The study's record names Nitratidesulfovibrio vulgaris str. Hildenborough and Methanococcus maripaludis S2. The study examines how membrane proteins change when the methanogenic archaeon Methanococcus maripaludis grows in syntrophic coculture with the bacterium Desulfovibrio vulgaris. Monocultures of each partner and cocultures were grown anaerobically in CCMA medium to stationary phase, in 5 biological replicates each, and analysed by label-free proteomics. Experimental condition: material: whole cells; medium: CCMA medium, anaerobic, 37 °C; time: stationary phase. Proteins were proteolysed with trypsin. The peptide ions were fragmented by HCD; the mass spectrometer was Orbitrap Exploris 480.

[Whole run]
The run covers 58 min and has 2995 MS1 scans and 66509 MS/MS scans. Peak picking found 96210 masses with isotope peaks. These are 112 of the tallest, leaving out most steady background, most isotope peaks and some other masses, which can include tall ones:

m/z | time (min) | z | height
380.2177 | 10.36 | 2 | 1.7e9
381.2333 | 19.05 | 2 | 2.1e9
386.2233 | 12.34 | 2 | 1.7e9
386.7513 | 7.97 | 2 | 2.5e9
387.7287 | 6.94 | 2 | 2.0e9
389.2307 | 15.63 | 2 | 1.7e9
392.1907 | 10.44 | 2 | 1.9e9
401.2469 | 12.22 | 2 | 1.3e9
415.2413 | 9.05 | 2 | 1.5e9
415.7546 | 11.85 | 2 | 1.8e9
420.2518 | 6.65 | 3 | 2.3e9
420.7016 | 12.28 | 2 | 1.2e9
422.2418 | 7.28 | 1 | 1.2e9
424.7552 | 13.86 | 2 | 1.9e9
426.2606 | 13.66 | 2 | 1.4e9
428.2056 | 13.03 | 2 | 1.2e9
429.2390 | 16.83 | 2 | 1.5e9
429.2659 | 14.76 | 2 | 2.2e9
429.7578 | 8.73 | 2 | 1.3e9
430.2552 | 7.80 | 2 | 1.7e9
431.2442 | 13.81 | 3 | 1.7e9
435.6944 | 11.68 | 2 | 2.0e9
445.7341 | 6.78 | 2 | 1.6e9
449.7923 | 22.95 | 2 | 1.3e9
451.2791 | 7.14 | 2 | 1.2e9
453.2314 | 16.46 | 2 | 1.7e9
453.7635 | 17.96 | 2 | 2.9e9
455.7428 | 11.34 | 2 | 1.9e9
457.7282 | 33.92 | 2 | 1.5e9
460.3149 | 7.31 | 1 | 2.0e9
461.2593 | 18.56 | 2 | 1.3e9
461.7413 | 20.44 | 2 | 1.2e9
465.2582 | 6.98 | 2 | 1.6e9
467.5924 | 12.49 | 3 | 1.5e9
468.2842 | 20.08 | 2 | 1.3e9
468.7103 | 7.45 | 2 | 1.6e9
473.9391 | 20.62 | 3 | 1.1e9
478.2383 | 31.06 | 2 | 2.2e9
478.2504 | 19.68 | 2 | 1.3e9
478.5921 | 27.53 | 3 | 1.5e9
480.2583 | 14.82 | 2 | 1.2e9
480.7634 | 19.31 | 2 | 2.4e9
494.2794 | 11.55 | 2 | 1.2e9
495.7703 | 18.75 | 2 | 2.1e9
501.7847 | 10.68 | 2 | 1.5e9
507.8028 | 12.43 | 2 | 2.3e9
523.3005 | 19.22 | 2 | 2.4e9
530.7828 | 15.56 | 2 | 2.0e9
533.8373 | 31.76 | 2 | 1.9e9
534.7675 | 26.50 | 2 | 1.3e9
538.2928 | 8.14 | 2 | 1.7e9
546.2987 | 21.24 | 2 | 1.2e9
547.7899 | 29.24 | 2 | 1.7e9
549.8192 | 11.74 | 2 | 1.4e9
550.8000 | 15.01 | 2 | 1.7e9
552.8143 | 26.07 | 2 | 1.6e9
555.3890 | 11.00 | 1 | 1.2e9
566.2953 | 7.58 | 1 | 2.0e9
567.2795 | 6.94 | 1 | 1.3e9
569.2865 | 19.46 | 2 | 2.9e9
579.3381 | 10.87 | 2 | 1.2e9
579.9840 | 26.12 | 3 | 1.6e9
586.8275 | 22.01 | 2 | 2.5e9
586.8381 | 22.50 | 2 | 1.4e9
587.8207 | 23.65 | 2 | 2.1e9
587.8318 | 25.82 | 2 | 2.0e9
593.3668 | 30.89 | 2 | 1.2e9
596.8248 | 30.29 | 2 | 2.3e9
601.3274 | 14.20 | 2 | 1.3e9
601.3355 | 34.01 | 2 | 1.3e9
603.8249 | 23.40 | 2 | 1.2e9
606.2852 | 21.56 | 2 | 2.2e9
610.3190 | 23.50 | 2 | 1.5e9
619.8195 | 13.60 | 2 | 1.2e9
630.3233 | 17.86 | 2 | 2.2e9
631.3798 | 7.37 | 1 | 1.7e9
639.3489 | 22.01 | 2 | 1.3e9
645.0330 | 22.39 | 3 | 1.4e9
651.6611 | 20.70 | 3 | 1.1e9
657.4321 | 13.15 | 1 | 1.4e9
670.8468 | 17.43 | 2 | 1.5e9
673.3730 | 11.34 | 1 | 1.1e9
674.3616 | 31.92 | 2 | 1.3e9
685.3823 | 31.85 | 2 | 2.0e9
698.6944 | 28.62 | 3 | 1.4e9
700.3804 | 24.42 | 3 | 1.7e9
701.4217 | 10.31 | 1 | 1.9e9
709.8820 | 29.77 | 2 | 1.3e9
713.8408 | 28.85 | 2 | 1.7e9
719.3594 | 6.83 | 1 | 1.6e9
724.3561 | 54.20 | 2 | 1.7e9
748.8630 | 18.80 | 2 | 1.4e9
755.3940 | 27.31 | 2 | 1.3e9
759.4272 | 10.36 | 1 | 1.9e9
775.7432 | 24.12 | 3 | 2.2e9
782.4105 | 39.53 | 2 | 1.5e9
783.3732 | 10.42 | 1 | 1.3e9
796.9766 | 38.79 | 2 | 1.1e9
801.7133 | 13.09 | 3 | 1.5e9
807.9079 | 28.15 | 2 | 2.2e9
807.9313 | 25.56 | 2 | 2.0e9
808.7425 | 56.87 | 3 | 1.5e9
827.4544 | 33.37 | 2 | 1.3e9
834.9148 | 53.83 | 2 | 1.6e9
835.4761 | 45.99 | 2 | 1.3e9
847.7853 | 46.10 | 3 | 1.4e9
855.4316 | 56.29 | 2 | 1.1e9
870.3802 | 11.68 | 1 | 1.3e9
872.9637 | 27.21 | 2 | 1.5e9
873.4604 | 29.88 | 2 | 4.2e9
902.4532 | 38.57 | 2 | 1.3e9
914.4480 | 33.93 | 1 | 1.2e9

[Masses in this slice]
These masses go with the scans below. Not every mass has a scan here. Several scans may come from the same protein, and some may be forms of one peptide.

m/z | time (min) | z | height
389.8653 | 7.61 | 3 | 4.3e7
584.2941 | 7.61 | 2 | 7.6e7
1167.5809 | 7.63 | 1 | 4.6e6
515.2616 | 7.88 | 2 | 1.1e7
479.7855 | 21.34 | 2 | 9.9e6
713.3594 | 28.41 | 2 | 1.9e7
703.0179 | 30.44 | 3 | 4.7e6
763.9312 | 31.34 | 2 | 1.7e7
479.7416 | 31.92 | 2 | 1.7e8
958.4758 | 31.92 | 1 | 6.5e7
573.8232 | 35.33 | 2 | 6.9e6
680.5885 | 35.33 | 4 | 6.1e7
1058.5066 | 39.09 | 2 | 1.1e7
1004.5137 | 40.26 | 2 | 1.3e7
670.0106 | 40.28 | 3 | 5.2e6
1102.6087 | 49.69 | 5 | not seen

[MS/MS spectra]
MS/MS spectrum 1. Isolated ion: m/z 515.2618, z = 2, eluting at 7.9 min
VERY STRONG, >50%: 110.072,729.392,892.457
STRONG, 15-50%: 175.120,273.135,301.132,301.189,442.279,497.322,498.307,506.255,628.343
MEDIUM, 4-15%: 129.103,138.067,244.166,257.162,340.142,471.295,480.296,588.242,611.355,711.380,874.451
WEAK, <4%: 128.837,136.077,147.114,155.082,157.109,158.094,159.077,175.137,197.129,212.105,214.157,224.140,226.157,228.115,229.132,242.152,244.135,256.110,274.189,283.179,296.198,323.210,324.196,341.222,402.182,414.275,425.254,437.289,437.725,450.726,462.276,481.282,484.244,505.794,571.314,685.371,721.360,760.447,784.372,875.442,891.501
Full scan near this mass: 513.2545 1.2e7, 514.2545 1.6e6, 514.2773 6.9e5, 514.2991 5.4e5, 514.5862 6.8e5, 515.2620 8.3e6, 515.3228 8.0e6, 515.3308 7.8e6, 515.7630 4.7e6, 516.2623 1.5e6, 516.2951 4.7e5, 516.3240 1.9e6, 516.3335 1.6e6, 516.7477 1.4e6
Marked peaks:
| m/z | ion |
|---|---|
| 175.120 | y1 |
| 442.279 | y4 |
| 628.343 | y6 |
| 729.392 | y7 |
| 892.457 | y8 |
| 301.132 | b2 |
| 402.182 | b3 |
| 588.242 | b5 |
| 784.372 | b7 |
| 157.109 | y1-H2O |
| 158.094 | y1-NH3 |
| 229.132 | y2-NH3 |
| 425.254 | y4-NH3 |
| 711.380 | y7-H2O |
| 874.451 | y8-H2O |
| 437.725 | y8-H2O++ |
| 273.135 | a2 |
| 506.255 | parent-H2O++ |
| 159.077 | internal TG |
| 197.129 | internal PV |
| 110.072 | immonium H |
| 136.077 | immonium Y |
Ranked matches: {"HYTGEPVAR": "very high, 99%"}

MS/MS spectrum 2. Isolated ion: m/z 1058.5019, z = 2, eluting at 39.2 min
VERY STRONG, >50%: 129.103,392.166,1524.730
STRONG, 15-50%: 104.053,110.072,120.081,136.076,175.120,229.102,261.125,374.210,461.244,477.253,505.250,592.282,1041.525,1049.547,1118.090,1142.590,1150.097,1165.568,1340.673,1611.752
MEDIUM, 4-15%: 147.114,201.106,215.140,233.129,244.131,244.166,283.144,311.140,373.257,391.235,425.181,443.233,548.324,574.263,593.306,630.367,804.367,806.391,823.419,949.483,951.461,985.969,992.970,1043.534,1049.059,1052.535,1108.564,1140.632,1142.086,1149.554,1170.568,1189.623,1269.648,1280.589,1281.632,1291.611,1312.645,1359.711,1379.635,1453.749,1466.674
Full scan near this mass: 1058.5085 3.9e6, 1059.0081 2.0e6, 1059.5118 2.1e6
Marked peaks: none made
Ranked matches: unassigned

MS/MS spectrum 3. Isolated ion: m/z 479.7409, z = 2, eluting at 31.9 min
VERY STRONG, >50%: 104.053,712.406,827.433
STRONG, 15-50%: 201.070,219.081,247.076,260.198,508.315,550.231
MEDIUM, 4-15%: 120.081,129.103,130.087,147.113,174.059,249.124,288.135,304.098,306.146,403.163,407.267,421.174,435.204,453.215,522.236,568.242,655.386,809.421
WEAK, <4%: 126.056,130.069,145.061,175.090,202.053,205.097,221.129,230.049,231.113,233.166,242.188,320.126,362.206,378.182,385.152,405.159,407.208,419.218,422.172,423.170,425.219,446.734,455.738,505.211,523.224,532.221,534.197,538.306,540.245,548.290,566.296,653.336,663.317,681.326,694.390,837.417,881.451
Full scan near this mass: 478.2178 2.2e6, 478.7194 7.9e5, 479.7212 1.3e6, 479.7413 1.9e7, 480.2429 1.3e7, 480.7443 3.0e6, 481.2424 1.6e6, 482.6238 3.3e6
Marked peaks:
| m/z | ion |
|---|---|
| 147.113 | y1 |
| 260.198 | y2 |
| 407.267 | y3 |
| 508.315 | y4 |
| 655.386 | y5 |
| 712.406 | y6 |
| 827.433 | y7 |
| 247.076 | b2 |
| 304.098 | b3 |
| 129.103 | y1-H2O |
| 130.087 | y1-NH3 |
| 242.188 | y2-H2O |
| 694.390 | y6-H2O |
| 809.421 | y7-H2O |
| 219.081 | a2 |
| 205.097 | internal GF |
| 221.129 | internal FT-CO |
| 231.113 | internal FT-H2O |
| 249.124 | internal FT |
| 288.135 | internal GFT-H2O |
| 306.146 | internal GFT |
| 320.126 | internal DGF |
| 362.206 | internal TFI |
| 421.174 | internal DGFT |
| 453.215 | internal GFTF |
| 104.053 | immonium M |
| 120.081 | immonium F |
Ranked matches: {"MDGFTFIK": "very high, 99%"}

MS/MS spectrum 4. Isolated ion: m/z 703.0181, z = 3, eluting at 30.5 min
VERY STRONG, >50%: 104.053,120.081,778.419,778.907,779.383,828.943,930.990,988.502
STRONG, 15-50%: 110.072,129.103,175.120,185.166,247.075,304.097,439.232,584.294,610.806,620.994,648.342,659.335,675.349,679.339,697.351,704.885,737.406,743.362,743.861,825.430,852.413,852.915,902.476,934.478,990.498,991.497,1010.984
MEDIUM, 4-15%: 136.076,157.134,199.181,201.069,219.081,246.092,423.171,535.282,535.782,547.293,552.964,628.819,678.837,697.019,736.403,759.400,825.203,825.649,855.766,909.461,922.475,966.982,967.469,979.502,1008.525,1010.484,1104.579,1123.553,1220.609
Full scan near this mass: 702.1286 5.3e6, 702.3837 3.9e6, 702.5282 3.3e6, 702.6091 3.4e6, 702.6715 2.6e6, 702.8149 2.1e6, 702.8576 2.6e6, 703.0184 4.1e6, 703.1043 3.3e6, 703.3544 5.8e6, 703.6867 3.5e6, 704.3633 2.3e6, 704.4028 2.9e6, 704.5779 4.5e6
Marked peaks:
| m/z | ion |
|---|---|
| 175.120 | y1 |
| 439.232 | y3 |
| 967.469 | y7 |
| 584.294 | y9++ |
| 648.342 | y10++ |
| 704.885 | y11++ |
| 778.419 | y12++ |
| 828.943 | y13++ |
| 902.476 | y14++ |
| 930.990 | y15++ |
| 620.994 | y15+++ |
| 988.502 | y16++ |
| 659.335 | y16+++ |
| 247.075 | b2 |
| 304.097 | b3 |
| 922.475 | y15-NH3++ |
| 979.502 | y16-H2O++ |
| 1123.553 | b10-NH3 |
| 219.081 | a2 |
| 697.019 | parent-H2O+++ |
| 104.053 | immonium M |
| 120.081 | immonium F |
| 136.076 | immonium Y |
| 697.351 | parent-H2O+++ isotope |
Ranked matches: {"MDGFTFIKTVREQDTYR": "very high, 99%"}

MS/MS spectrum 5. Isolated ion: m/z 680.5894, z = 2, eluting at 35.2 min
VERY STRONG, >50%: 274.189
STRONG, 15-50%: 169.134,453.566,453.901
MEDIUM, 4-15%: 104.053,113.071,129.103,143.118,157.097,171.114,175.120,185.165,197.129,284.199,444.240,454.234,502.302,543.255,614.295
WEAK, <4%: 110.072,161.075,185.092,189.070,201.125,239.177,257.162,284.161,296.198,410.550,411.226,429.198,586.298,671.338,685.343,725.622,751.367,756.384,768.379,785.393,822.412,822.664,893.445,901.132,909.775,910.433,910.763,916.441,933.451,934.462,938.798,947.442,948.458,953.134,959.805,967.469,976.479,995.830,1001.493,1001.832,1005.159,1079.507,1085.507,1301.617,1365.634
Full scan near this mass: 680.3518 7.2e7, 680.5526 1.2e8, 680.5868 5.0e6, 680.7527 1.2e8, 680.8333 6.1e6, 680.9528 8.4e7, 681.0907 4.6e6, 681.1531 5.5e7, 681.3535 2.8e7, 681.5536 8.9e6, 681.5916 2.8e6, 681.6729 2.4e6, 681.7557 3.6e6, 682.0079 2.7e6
Marked peaks: none made
Ranked matches: unknown

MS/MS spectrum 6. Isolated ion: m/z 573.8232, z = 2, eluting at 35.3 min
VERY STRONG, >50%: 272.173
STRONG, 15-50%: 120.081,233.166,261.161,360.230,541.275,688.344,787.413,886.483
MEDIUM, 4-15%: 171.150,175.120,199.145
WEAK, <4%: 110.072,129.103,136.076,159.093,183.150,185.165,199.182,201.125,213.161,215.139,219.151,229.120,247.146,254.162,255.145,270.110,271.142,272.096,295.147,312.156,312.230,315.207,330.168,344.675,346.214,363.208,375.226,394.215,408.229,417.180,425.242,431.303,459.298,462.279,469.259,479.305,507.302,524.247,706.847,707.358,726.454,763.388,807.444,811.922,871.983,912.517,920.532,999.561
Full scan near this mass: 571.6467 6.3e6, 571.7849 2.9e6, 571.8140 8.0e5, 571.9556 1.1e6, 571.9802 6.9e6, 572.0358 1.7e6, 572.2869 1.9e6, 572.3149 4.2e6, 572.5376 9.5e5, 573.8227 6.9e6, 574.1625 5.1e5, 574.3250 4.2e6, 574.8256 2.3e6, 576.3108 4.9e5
Marked peaks:
| m/z | ion |
|---|---|
| 175.120 | y1 |
| 272.173 | y2 |
| 541.275 | y5 |
| 271.142 | y5++ |
| 688.344 | y6 |
| 344.675 | y6++ |
| 787.413 | y7 |
| 886.483 | y8 |
| 999.561 | y9 |
| 261.161 | b2 |
| 360.230 | b3 |
| 459.298 | b4 |
| 254.162 | y2-H2O |
| 255.145 | y2-NH3 |
| 524.247 | y5-NH3 |
| 233.166 | a2 |
| 431.303 | a4 |
| 171.150 | internal VV-CO |
| 185.165 | internal LV-CO |
| 199.145 | internal VV |
| 213.161 | internal LV |
| 219.151 | internal VF-CO |
| 247.146 | internal VF |
| 270.110 | internal PGD |
| 312.230 | internal LVV |
| 346.214 | internal VVF |
| 417.180 | internal FPGD |
| 120.081 | immonium F |
Ranked matches: {"FLVVFPGDPR": "very high, 99%"}

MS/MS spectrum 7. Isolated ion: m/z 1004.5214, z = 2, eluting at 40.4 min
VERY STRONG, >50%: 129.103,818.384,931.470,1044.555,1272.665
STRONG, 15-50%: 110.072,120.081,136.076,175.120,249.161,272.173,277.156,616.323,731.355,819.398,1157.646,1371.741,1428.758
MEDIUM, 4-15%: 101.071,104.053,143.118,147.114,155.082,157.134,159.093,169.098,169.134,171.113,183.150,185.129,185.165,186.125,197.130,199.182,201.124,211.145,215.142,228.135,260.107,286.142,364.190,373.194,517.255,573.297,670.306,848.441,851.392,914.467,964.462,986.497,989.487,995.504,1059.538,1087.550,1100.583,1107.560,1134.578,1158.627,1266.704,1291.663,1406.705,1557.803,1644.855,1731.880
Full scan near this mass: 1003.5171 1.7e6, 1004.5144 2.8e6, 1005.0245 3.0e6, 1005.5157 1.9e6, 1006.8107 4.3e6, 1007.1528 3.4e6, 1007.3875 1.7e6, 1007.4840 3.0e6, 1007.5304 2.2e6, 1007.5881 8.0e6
Marked peaks:
| m/z | ion |
|---|---|
| 175.120 | y1 |
| 272.173 | y2 |
| 517.255 | y4 |
| 616.323 | y5 |
| 731.355 | y6 |
| 818.384 | y7 |
| 931.470 | y8 |
| 1044.555 | y9 |
| 1157.646 | y10 |
| 1272.665 | y11 |
| 1371.741 | y12 |
| 1428.758 | y13 |
| 1557.803 | y14 |
| 1644.855 | y15 |
| 1731.880 | y16 |
| 277.156 | b2 |
| 364.190 | b3 |
| 851.392 | b8 |
| 964.462 | b9 |
| 1059.538 | b10-H2O |
| 249.161 | a2 |
| 995.504 | parent-H2O++ |
| 201.124 | internal IS |
| 286.142 | internal EGV |
| 104.053 | immonium M |
| 136.076 | immonium Y |
Ranked matches: {"LYSSEGVDLIISDVNMPR": "high, 90%"}

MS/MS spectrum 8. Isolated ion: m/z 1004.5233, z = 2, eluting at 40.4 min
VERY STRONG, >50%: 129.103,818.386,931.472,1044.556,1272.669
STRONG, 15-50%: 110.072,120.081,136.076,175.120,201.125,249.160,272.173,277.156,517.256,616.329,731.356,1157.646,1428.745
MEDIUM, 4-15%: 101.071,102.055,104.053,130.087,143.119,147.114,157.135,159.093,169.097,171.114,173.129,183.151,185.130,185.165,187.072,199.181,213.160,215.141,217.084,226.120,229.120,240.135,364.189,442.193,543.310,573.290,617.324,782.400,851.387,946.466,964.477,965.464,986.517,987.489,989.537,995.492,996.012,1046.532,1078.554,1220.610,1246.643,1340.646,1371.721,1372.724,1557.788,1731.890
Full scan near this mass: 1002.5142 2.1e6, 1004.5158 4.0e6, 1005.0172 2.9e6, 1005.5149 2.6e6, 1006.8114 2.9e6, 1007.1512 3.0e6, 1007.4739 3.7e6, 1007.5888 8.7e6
Same precursor as scan 7 and at about the same time. Shared peaks include scan 7's y8, y9, y10, y11, y12, y13, y14 and y16.
Marked peaks:
| m/z | ion |
|---|---|
| 175.120 | y1 |
| 272.173 | y2 |
| 517.256 | y4 |
| 616.329 | y5 |
| 731.356 | y6 |
| 818.386 | y7 |
| 931.472 | y8 |
| 1044.556 | y9 |
| 1157.646 | y10 |
| 1272.669 | y11 |
| 1371.721 | y12 |
| 1428.745 | y13 |
| 1557.788 | y14 |
| 1731.890 | y16 |
| 277.156 | b2 |
| 364.189 | b3 |
| 851.387 | b8 |
| 964.477 | b9 |
| 946.466 | b9-H2O |
| 249.160 | a2 |
| 995.492 | parent-H2O++ |
| 996.012 | parent-NH3++ |
| 173.129 | internal IS-CO |
| 187.072 | internal EG |
| 201.125 | internal IS |
| 217.084 | internal SE |
| 229.120 | internal DL |
| 102.055 | immonium E |
| 104.053 | immonium M |
| 136.076 | immonium Y |
| 1372.724 | y12 isotope |
Ranked matches: {"LYSSEGVDLIISDVNMPR": "high, 90%"}

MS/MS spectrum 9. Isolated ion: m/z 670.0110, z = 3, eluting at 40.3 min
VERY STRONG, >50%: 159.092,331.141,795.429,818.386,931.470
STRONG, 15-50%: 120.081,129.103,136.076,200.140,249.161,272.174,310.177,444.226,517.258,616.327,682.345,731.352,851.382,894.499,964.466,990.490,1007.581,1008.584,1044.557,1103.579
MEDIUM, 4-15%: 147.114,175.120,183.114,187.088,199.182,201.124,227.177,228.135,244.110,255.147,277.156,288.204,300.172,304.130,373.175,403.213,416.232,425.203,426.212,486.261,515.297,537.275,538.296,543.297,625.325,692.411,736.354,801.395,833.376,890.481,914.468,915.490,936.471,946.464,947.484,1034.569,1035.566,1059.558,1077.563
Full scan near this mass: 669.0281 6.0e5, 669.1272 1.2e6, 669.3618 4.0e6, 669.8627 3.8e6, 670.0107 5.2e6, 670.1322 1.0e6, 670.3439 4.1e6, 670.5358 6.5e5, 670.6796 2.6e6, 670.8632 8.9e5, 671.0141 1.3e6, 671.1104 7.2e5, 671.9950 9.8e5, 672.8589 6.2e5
The same neutral mass as scan 7, in a different charge state and at about the same time. Shared peaks include scan 7's y1, y2, y4, y5, y6, y7, y8 and y9.
Marked peaks:
| m/z | ion |
|---|---|
| 175.120 | y1 |
| 272.174 | y2 |
| 403.213 | y3 |
| 517.258 | y4 |
| 616.327 | y5 |
| 731.352 | y6 |
| 818.386 | y7 |
| 931.470 | y8 |
| 1044.557 | y9 |
| 277.156 | b2 |
| 736.354 | b7 |
| 851.382 | b8 |
| 964.466 | b9 |
| 255.147 | y2-NH3 |
| 833.376 | b8-H2O |
| 946.464 | b9-H2O |
| 249.161 | a2 |
| 936.471 | a9 |
| 373.175 | internal SEGV |
| 136.076 | immonium Y |
Ranked matches: {"LYSSEGVDLIISDVNMPR": "very high, 99%"}
Looks chimeric with: SGWLVIGSLDYK [z=2] - y1 147.114, y2 310.177, b3 331.141, y3 425.203, b4 444.226, b5 543.297, y5 625.325, y6 682.345, y7 795.429, y8 894.499, y9 1007.581

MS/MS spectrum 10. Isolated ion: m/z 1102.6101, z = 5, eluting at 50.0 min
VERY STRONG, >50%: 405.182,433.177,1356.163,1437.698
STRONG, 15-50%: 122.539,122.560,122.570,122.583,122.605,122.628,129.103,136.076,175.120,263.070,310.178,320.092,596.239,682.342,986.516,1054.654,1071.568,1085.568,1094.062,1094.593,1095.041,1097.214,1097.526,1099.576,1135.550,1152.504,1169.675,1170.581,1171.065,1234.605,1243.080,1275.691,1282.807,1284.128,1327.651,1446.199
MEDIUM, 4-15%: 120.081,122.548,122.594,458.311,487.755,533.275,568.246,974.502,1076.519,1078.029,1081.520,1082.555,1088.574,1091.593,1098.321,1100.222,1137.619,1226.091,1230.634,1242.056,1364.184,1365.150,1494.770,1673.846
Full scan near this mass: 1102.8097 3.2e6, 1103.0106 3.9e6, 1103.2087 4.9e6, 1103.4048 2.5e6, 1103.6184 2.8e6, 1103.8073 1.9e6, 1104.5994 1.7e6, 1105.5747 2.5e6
Marked peaks: none made
Ranked matches: unidentified

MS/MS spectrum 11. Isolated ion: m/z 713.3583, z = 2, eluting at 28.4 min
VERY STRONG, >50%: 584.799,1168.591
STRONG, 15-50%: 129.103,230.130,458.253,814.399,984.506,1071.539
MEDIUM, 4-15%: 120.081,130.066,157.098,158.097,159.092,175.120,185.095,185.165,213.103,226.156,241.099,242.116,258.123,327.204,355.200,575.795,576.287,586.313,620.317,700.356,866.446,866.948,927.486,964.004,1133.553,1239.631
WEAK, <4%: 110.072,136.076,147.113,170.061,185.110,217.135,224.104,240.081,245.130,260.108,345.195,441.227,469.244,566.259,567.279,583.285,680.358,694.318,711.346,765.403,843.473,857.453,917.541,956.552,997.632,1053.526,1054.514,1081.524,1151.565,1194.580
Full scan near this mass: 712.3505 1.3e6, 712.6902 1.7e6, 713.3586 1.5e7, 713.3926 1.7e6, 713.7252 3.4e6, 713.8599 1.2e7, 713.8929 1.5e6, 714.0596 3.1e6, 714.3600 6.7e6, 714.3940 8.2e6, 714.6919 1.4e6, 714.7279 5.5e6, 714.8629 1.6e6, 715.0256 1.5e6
Marked peaks:
| m/z | ion |
|---|---|
| 175.120 | y1 |
| 458.253 | y3 |
| 586.313 | y4 |
| 700.356 | y5 |
| 814.399 | y6 |
| 927.486 | y7 |
| 984.506 | y8 |
| 1071.539 | y9 |
| 1168.591 | y10 |
| 584.799 | y10++ |
| 1239.631 | y11 |
| 620.317 | y11++ |
| 258.123 | b2 |
| 441.227 | y3-NH3 |
| 1053.526 | y9-H2O |
| 1054.514 | y9-NH3 |
| 1151.565 | y10-NH3 |
| 575.795 | y10-H2O++ |
| 576.287 | y10-NH3++ |
| 230.130 | a2 |
| 157.098 | internal PS-CO |
| 185.095 | internal PS |
| 224.104 | internal PSG-H2O |
| 242.116 | internal PSG |
| 355.200 | internal PSGL |
| 469.244 | internal PSGLN |
| 583.285 | internal PSGLNN |
| 159.092 | immonium W |
Ranked matches: {"WAPSGLNNQPWR": "very high, 99%"}

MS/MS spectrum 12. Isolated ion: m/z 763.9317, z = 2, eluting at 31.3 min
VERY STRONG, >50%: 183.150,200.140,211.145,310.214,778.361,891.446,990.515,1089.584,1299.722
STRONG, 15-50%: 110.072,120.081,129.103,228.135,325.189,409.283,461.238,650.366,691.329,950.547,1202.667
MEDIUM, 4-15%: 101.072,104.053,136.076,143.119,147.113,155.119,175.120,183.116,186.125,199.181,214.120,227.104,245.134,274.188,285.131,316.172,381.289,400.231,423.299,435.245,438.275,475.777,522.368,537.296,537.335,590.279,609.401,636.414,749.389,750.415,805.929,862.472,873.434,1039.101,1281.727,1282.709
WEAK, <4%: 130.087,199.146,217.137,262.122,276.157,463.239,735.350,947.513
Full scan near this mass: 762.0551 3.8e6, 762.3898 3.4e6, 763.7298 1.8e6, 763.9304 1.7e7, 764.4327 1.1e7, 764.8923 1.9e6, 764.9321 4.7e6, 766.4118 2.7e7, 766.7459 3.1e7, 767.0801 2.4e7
Marked peaks:
| m/z | ion |
|---|---|
| 147.113 | y1 |
| 276.157 | y2 |
| 461.238 | y4 |
| 590.279 | y5 |
| 691.329 | y6 |
| 778.361 | y7 |
| 891.446 | y8 |
| 990.515 | y9 |
| 1089.584 | y10 |
| 1202.667 | y11 |
| 1299.722 | y12 |
| 650.366 | y12++ |
| 228.135 | b2 |
| 325.189 | b3 |
| 438.275 | b4 |
| 636.414 | b6 |
| 129.103 | y1-H2O |
| 130.087 | y1-NH3 |
| 873.434 | y8-H2O |
| 200.140 | a2 |
| 183.150 | internal LP-CO |
| 199.146 | internal VV |
| 211.145 | internal LP |
| 310.214 | internal PIV |
| 409.283 | internal PIVV |
| 423.299 | internal LPIV |
| 522.368 | internal PIVVL |
| 609.401 | internal PIVVLS |
| 101.072 | immonium Q |
Ranked matches: {"NLPIVVLSTEGQEK": "very high, 99%"}

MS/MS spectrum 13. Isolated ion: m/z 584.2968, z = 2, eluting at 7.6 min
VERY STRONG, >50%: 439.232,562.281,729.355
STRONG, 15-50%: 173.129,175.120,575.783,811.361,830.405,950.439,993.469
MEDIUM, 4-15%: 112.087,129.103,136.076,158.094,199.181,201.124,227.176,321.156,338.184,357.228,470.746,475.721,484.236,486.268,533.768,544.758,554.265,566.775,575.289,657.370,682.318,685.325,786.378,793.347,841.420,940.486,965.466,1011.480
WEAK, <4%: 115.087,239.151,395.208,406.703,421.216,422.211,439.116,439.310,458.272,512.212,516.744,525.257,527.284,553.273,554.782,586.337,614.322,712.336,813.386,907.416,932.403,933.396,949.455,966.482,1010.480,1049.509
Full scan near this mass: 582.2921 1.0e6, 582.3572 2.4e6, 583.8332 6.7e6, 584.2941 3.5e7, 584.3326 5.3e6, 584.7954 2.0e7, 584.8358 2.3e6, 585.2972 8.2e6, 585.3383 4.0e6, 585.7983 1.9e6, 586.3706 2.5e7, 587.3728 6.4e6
Marked peaks:
| m/z | ion |
|---|---|
| 175.120 | y1 |
| 338.184 | y2 |
| 439.232 | y3 |
| 554.265 | y4 |
| 682.318 | y5 |
| 811.361 | y6 |
| 484.236 | y7++ |
| 533.768 | y8++ |
| 201.124 | b2 |
| 357.228 | b3 |
| 486.268 | b4 |
| 614.322 | b5 |
| 729.355 | b6 |
| 830.405 | b7 |
| 993.469 | b8 |
| 158.094 | y1-NH3 |
| 321.156 | y2-NH3 |
| 793.347 | y6-H2O |
| 949.455 | y7-H2O |
| 950.439 | y7-NH3 |
| 475.721 | y7-NH3++ |
| 1049.509 | y8-NH3 |
| 525.257 | y8-NH3++ |
| 712.336 | b6-NH3 |
| 406.703 | b7-H2O++ |
| 173.129 | a2 |
| 458.272 | a4 |
| 586.337 | a5 |
| 575.289 | parent-H2O++ |
| 575.783 | parent-NH3++ |
| 112.087 | immonium R-NH3 |
| 136.076 | immonium Y |
Ranked matches: {"TVREQDTYR": "very high, 99%"}

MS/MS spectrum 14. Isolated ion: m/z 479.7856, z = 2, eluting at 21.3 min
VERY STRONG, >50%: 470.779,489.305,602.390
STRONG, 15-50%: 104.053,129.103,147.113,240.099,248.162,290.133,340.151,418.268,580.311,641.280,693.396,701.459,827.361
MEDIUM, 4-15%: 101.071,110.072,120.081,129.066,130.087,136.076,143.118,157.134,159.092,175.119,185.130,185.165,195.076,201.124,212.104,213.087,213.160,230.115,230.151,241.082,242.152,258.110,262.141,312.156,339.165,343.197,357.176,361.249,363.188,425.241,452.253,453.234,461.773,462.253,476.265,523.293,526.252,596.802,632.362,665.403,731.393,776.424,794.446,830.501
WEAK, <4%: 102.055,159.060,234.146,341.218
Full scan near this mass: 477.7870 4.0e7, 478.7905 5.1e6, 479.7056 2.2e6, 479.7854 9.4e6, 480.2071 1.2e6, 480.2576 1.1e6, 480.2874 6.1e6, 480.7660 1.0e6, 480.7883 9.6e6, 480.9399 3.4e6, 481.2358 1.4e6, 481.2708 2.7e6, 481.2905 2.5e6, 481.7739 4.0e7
Marked peaks:
| m/z | ion |
|---|---|
| 147.113 | y1 |
| 248.162 | y2 |
| 361.249 | y3 |
| 418.268 | y4 |
| 489.305 | y5 |
| 602.390 | y6 |
| 701.459 | y7 |
| 830.501 | y8 |
| 258.110 | b2 |
| 357.176 | b3 |
| 129.103 | y1-H2O |
| 130.087 | y1-NH3 |
| 230.151 | y2-H2O |
| 201.124 | y4-NH3++ |
| 240.099 | b2-H2O |
| 241.082 | b2-NH3 |
| 339.165 | b3-H2O |
| 340.151 | b3-NH3 |
| 452.253 | b4-H2O |
| 453.234 | b4-NH3 |
| 523.293 | b5-H2O |
| 580.311 | b6-H2O |
| 693.396 | b7-H2O |
| 794.446 | b8-H2O |
| 101.071 | a1 |
| 230.115 | a2 |
| 470.779 | parent-H2O++ |
| 129.066 | internal AG |
| 157.134 | internal LA-CO |
| 185.130 | internal LA |
| 185.165 | internal VL-CO |
| 213.160 | internal VL |
| 242.152 | internal LAG |
| 341.218 | internal VLAG |
| 343.197 | internal AGLT |
| 102.055 | immonium E |
Ranked matches: {"QEVLAGLTK": "very high, 99%"}

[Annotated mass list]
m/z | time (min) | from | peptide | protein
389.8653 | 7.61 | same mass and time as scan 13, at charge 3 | TVREQDTYR | cheY-2
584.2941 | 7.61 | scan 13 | TVREQDTYR | cheY-2
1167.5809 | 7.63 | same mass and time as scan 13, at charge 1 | TVREQDTYR | cheY-2
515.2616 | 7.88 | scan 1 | HYTGEPVAR | Nitroreductase family protein (Q727U0)
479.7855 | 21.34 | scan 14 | QEVLAGLTK | Nitroreductase family protein (Q727U0)
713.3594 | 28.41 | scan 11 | WAPSGLNNQPWR | Nitroreductase family protein (Q727U0)
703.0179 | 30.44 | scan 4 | MDGFTFIKTVREQDTYR | cheY-2
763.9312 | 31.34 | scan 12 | NLPIVVLSTEGQEK | cheY-2
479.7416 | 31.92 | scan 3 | MDGFTFIK | cheY-2
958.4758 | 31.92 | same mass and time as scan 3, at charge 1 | MDGFTFIK | cheY-2
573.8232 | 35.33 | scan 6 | FLVVFPGDPR | Nitroreductase family protein (Q727U0)
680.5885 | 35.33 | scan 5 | no label | -
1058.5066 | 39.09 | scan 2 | no label | -
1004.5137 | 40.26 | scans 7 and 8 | LYSSEGVDLIISDVNMPR | cheY-2
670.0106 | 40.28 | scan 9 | LYSSEGVDLIISDVNMPR | cheY-2
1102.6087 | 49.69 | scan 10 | no label | -

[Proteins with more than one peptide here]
- Scans 1, 6, 11 and 14: 4 peptides of Nitroreductase family protein (DVU_2764, Q727U0, Nitratidesulfovibrio vulgaris). These scans cover residues 19-27 and 39-69 of its 172 residues.
- Scans 3, 4, 7, 8, 9, 12 and 13: 5 peptides of Chemotaxis protein CheY (cheY-2, Q72AC4, Nitratidesulfovibrio vulgaris). These scans cover residues 42-90 of its 122 residues.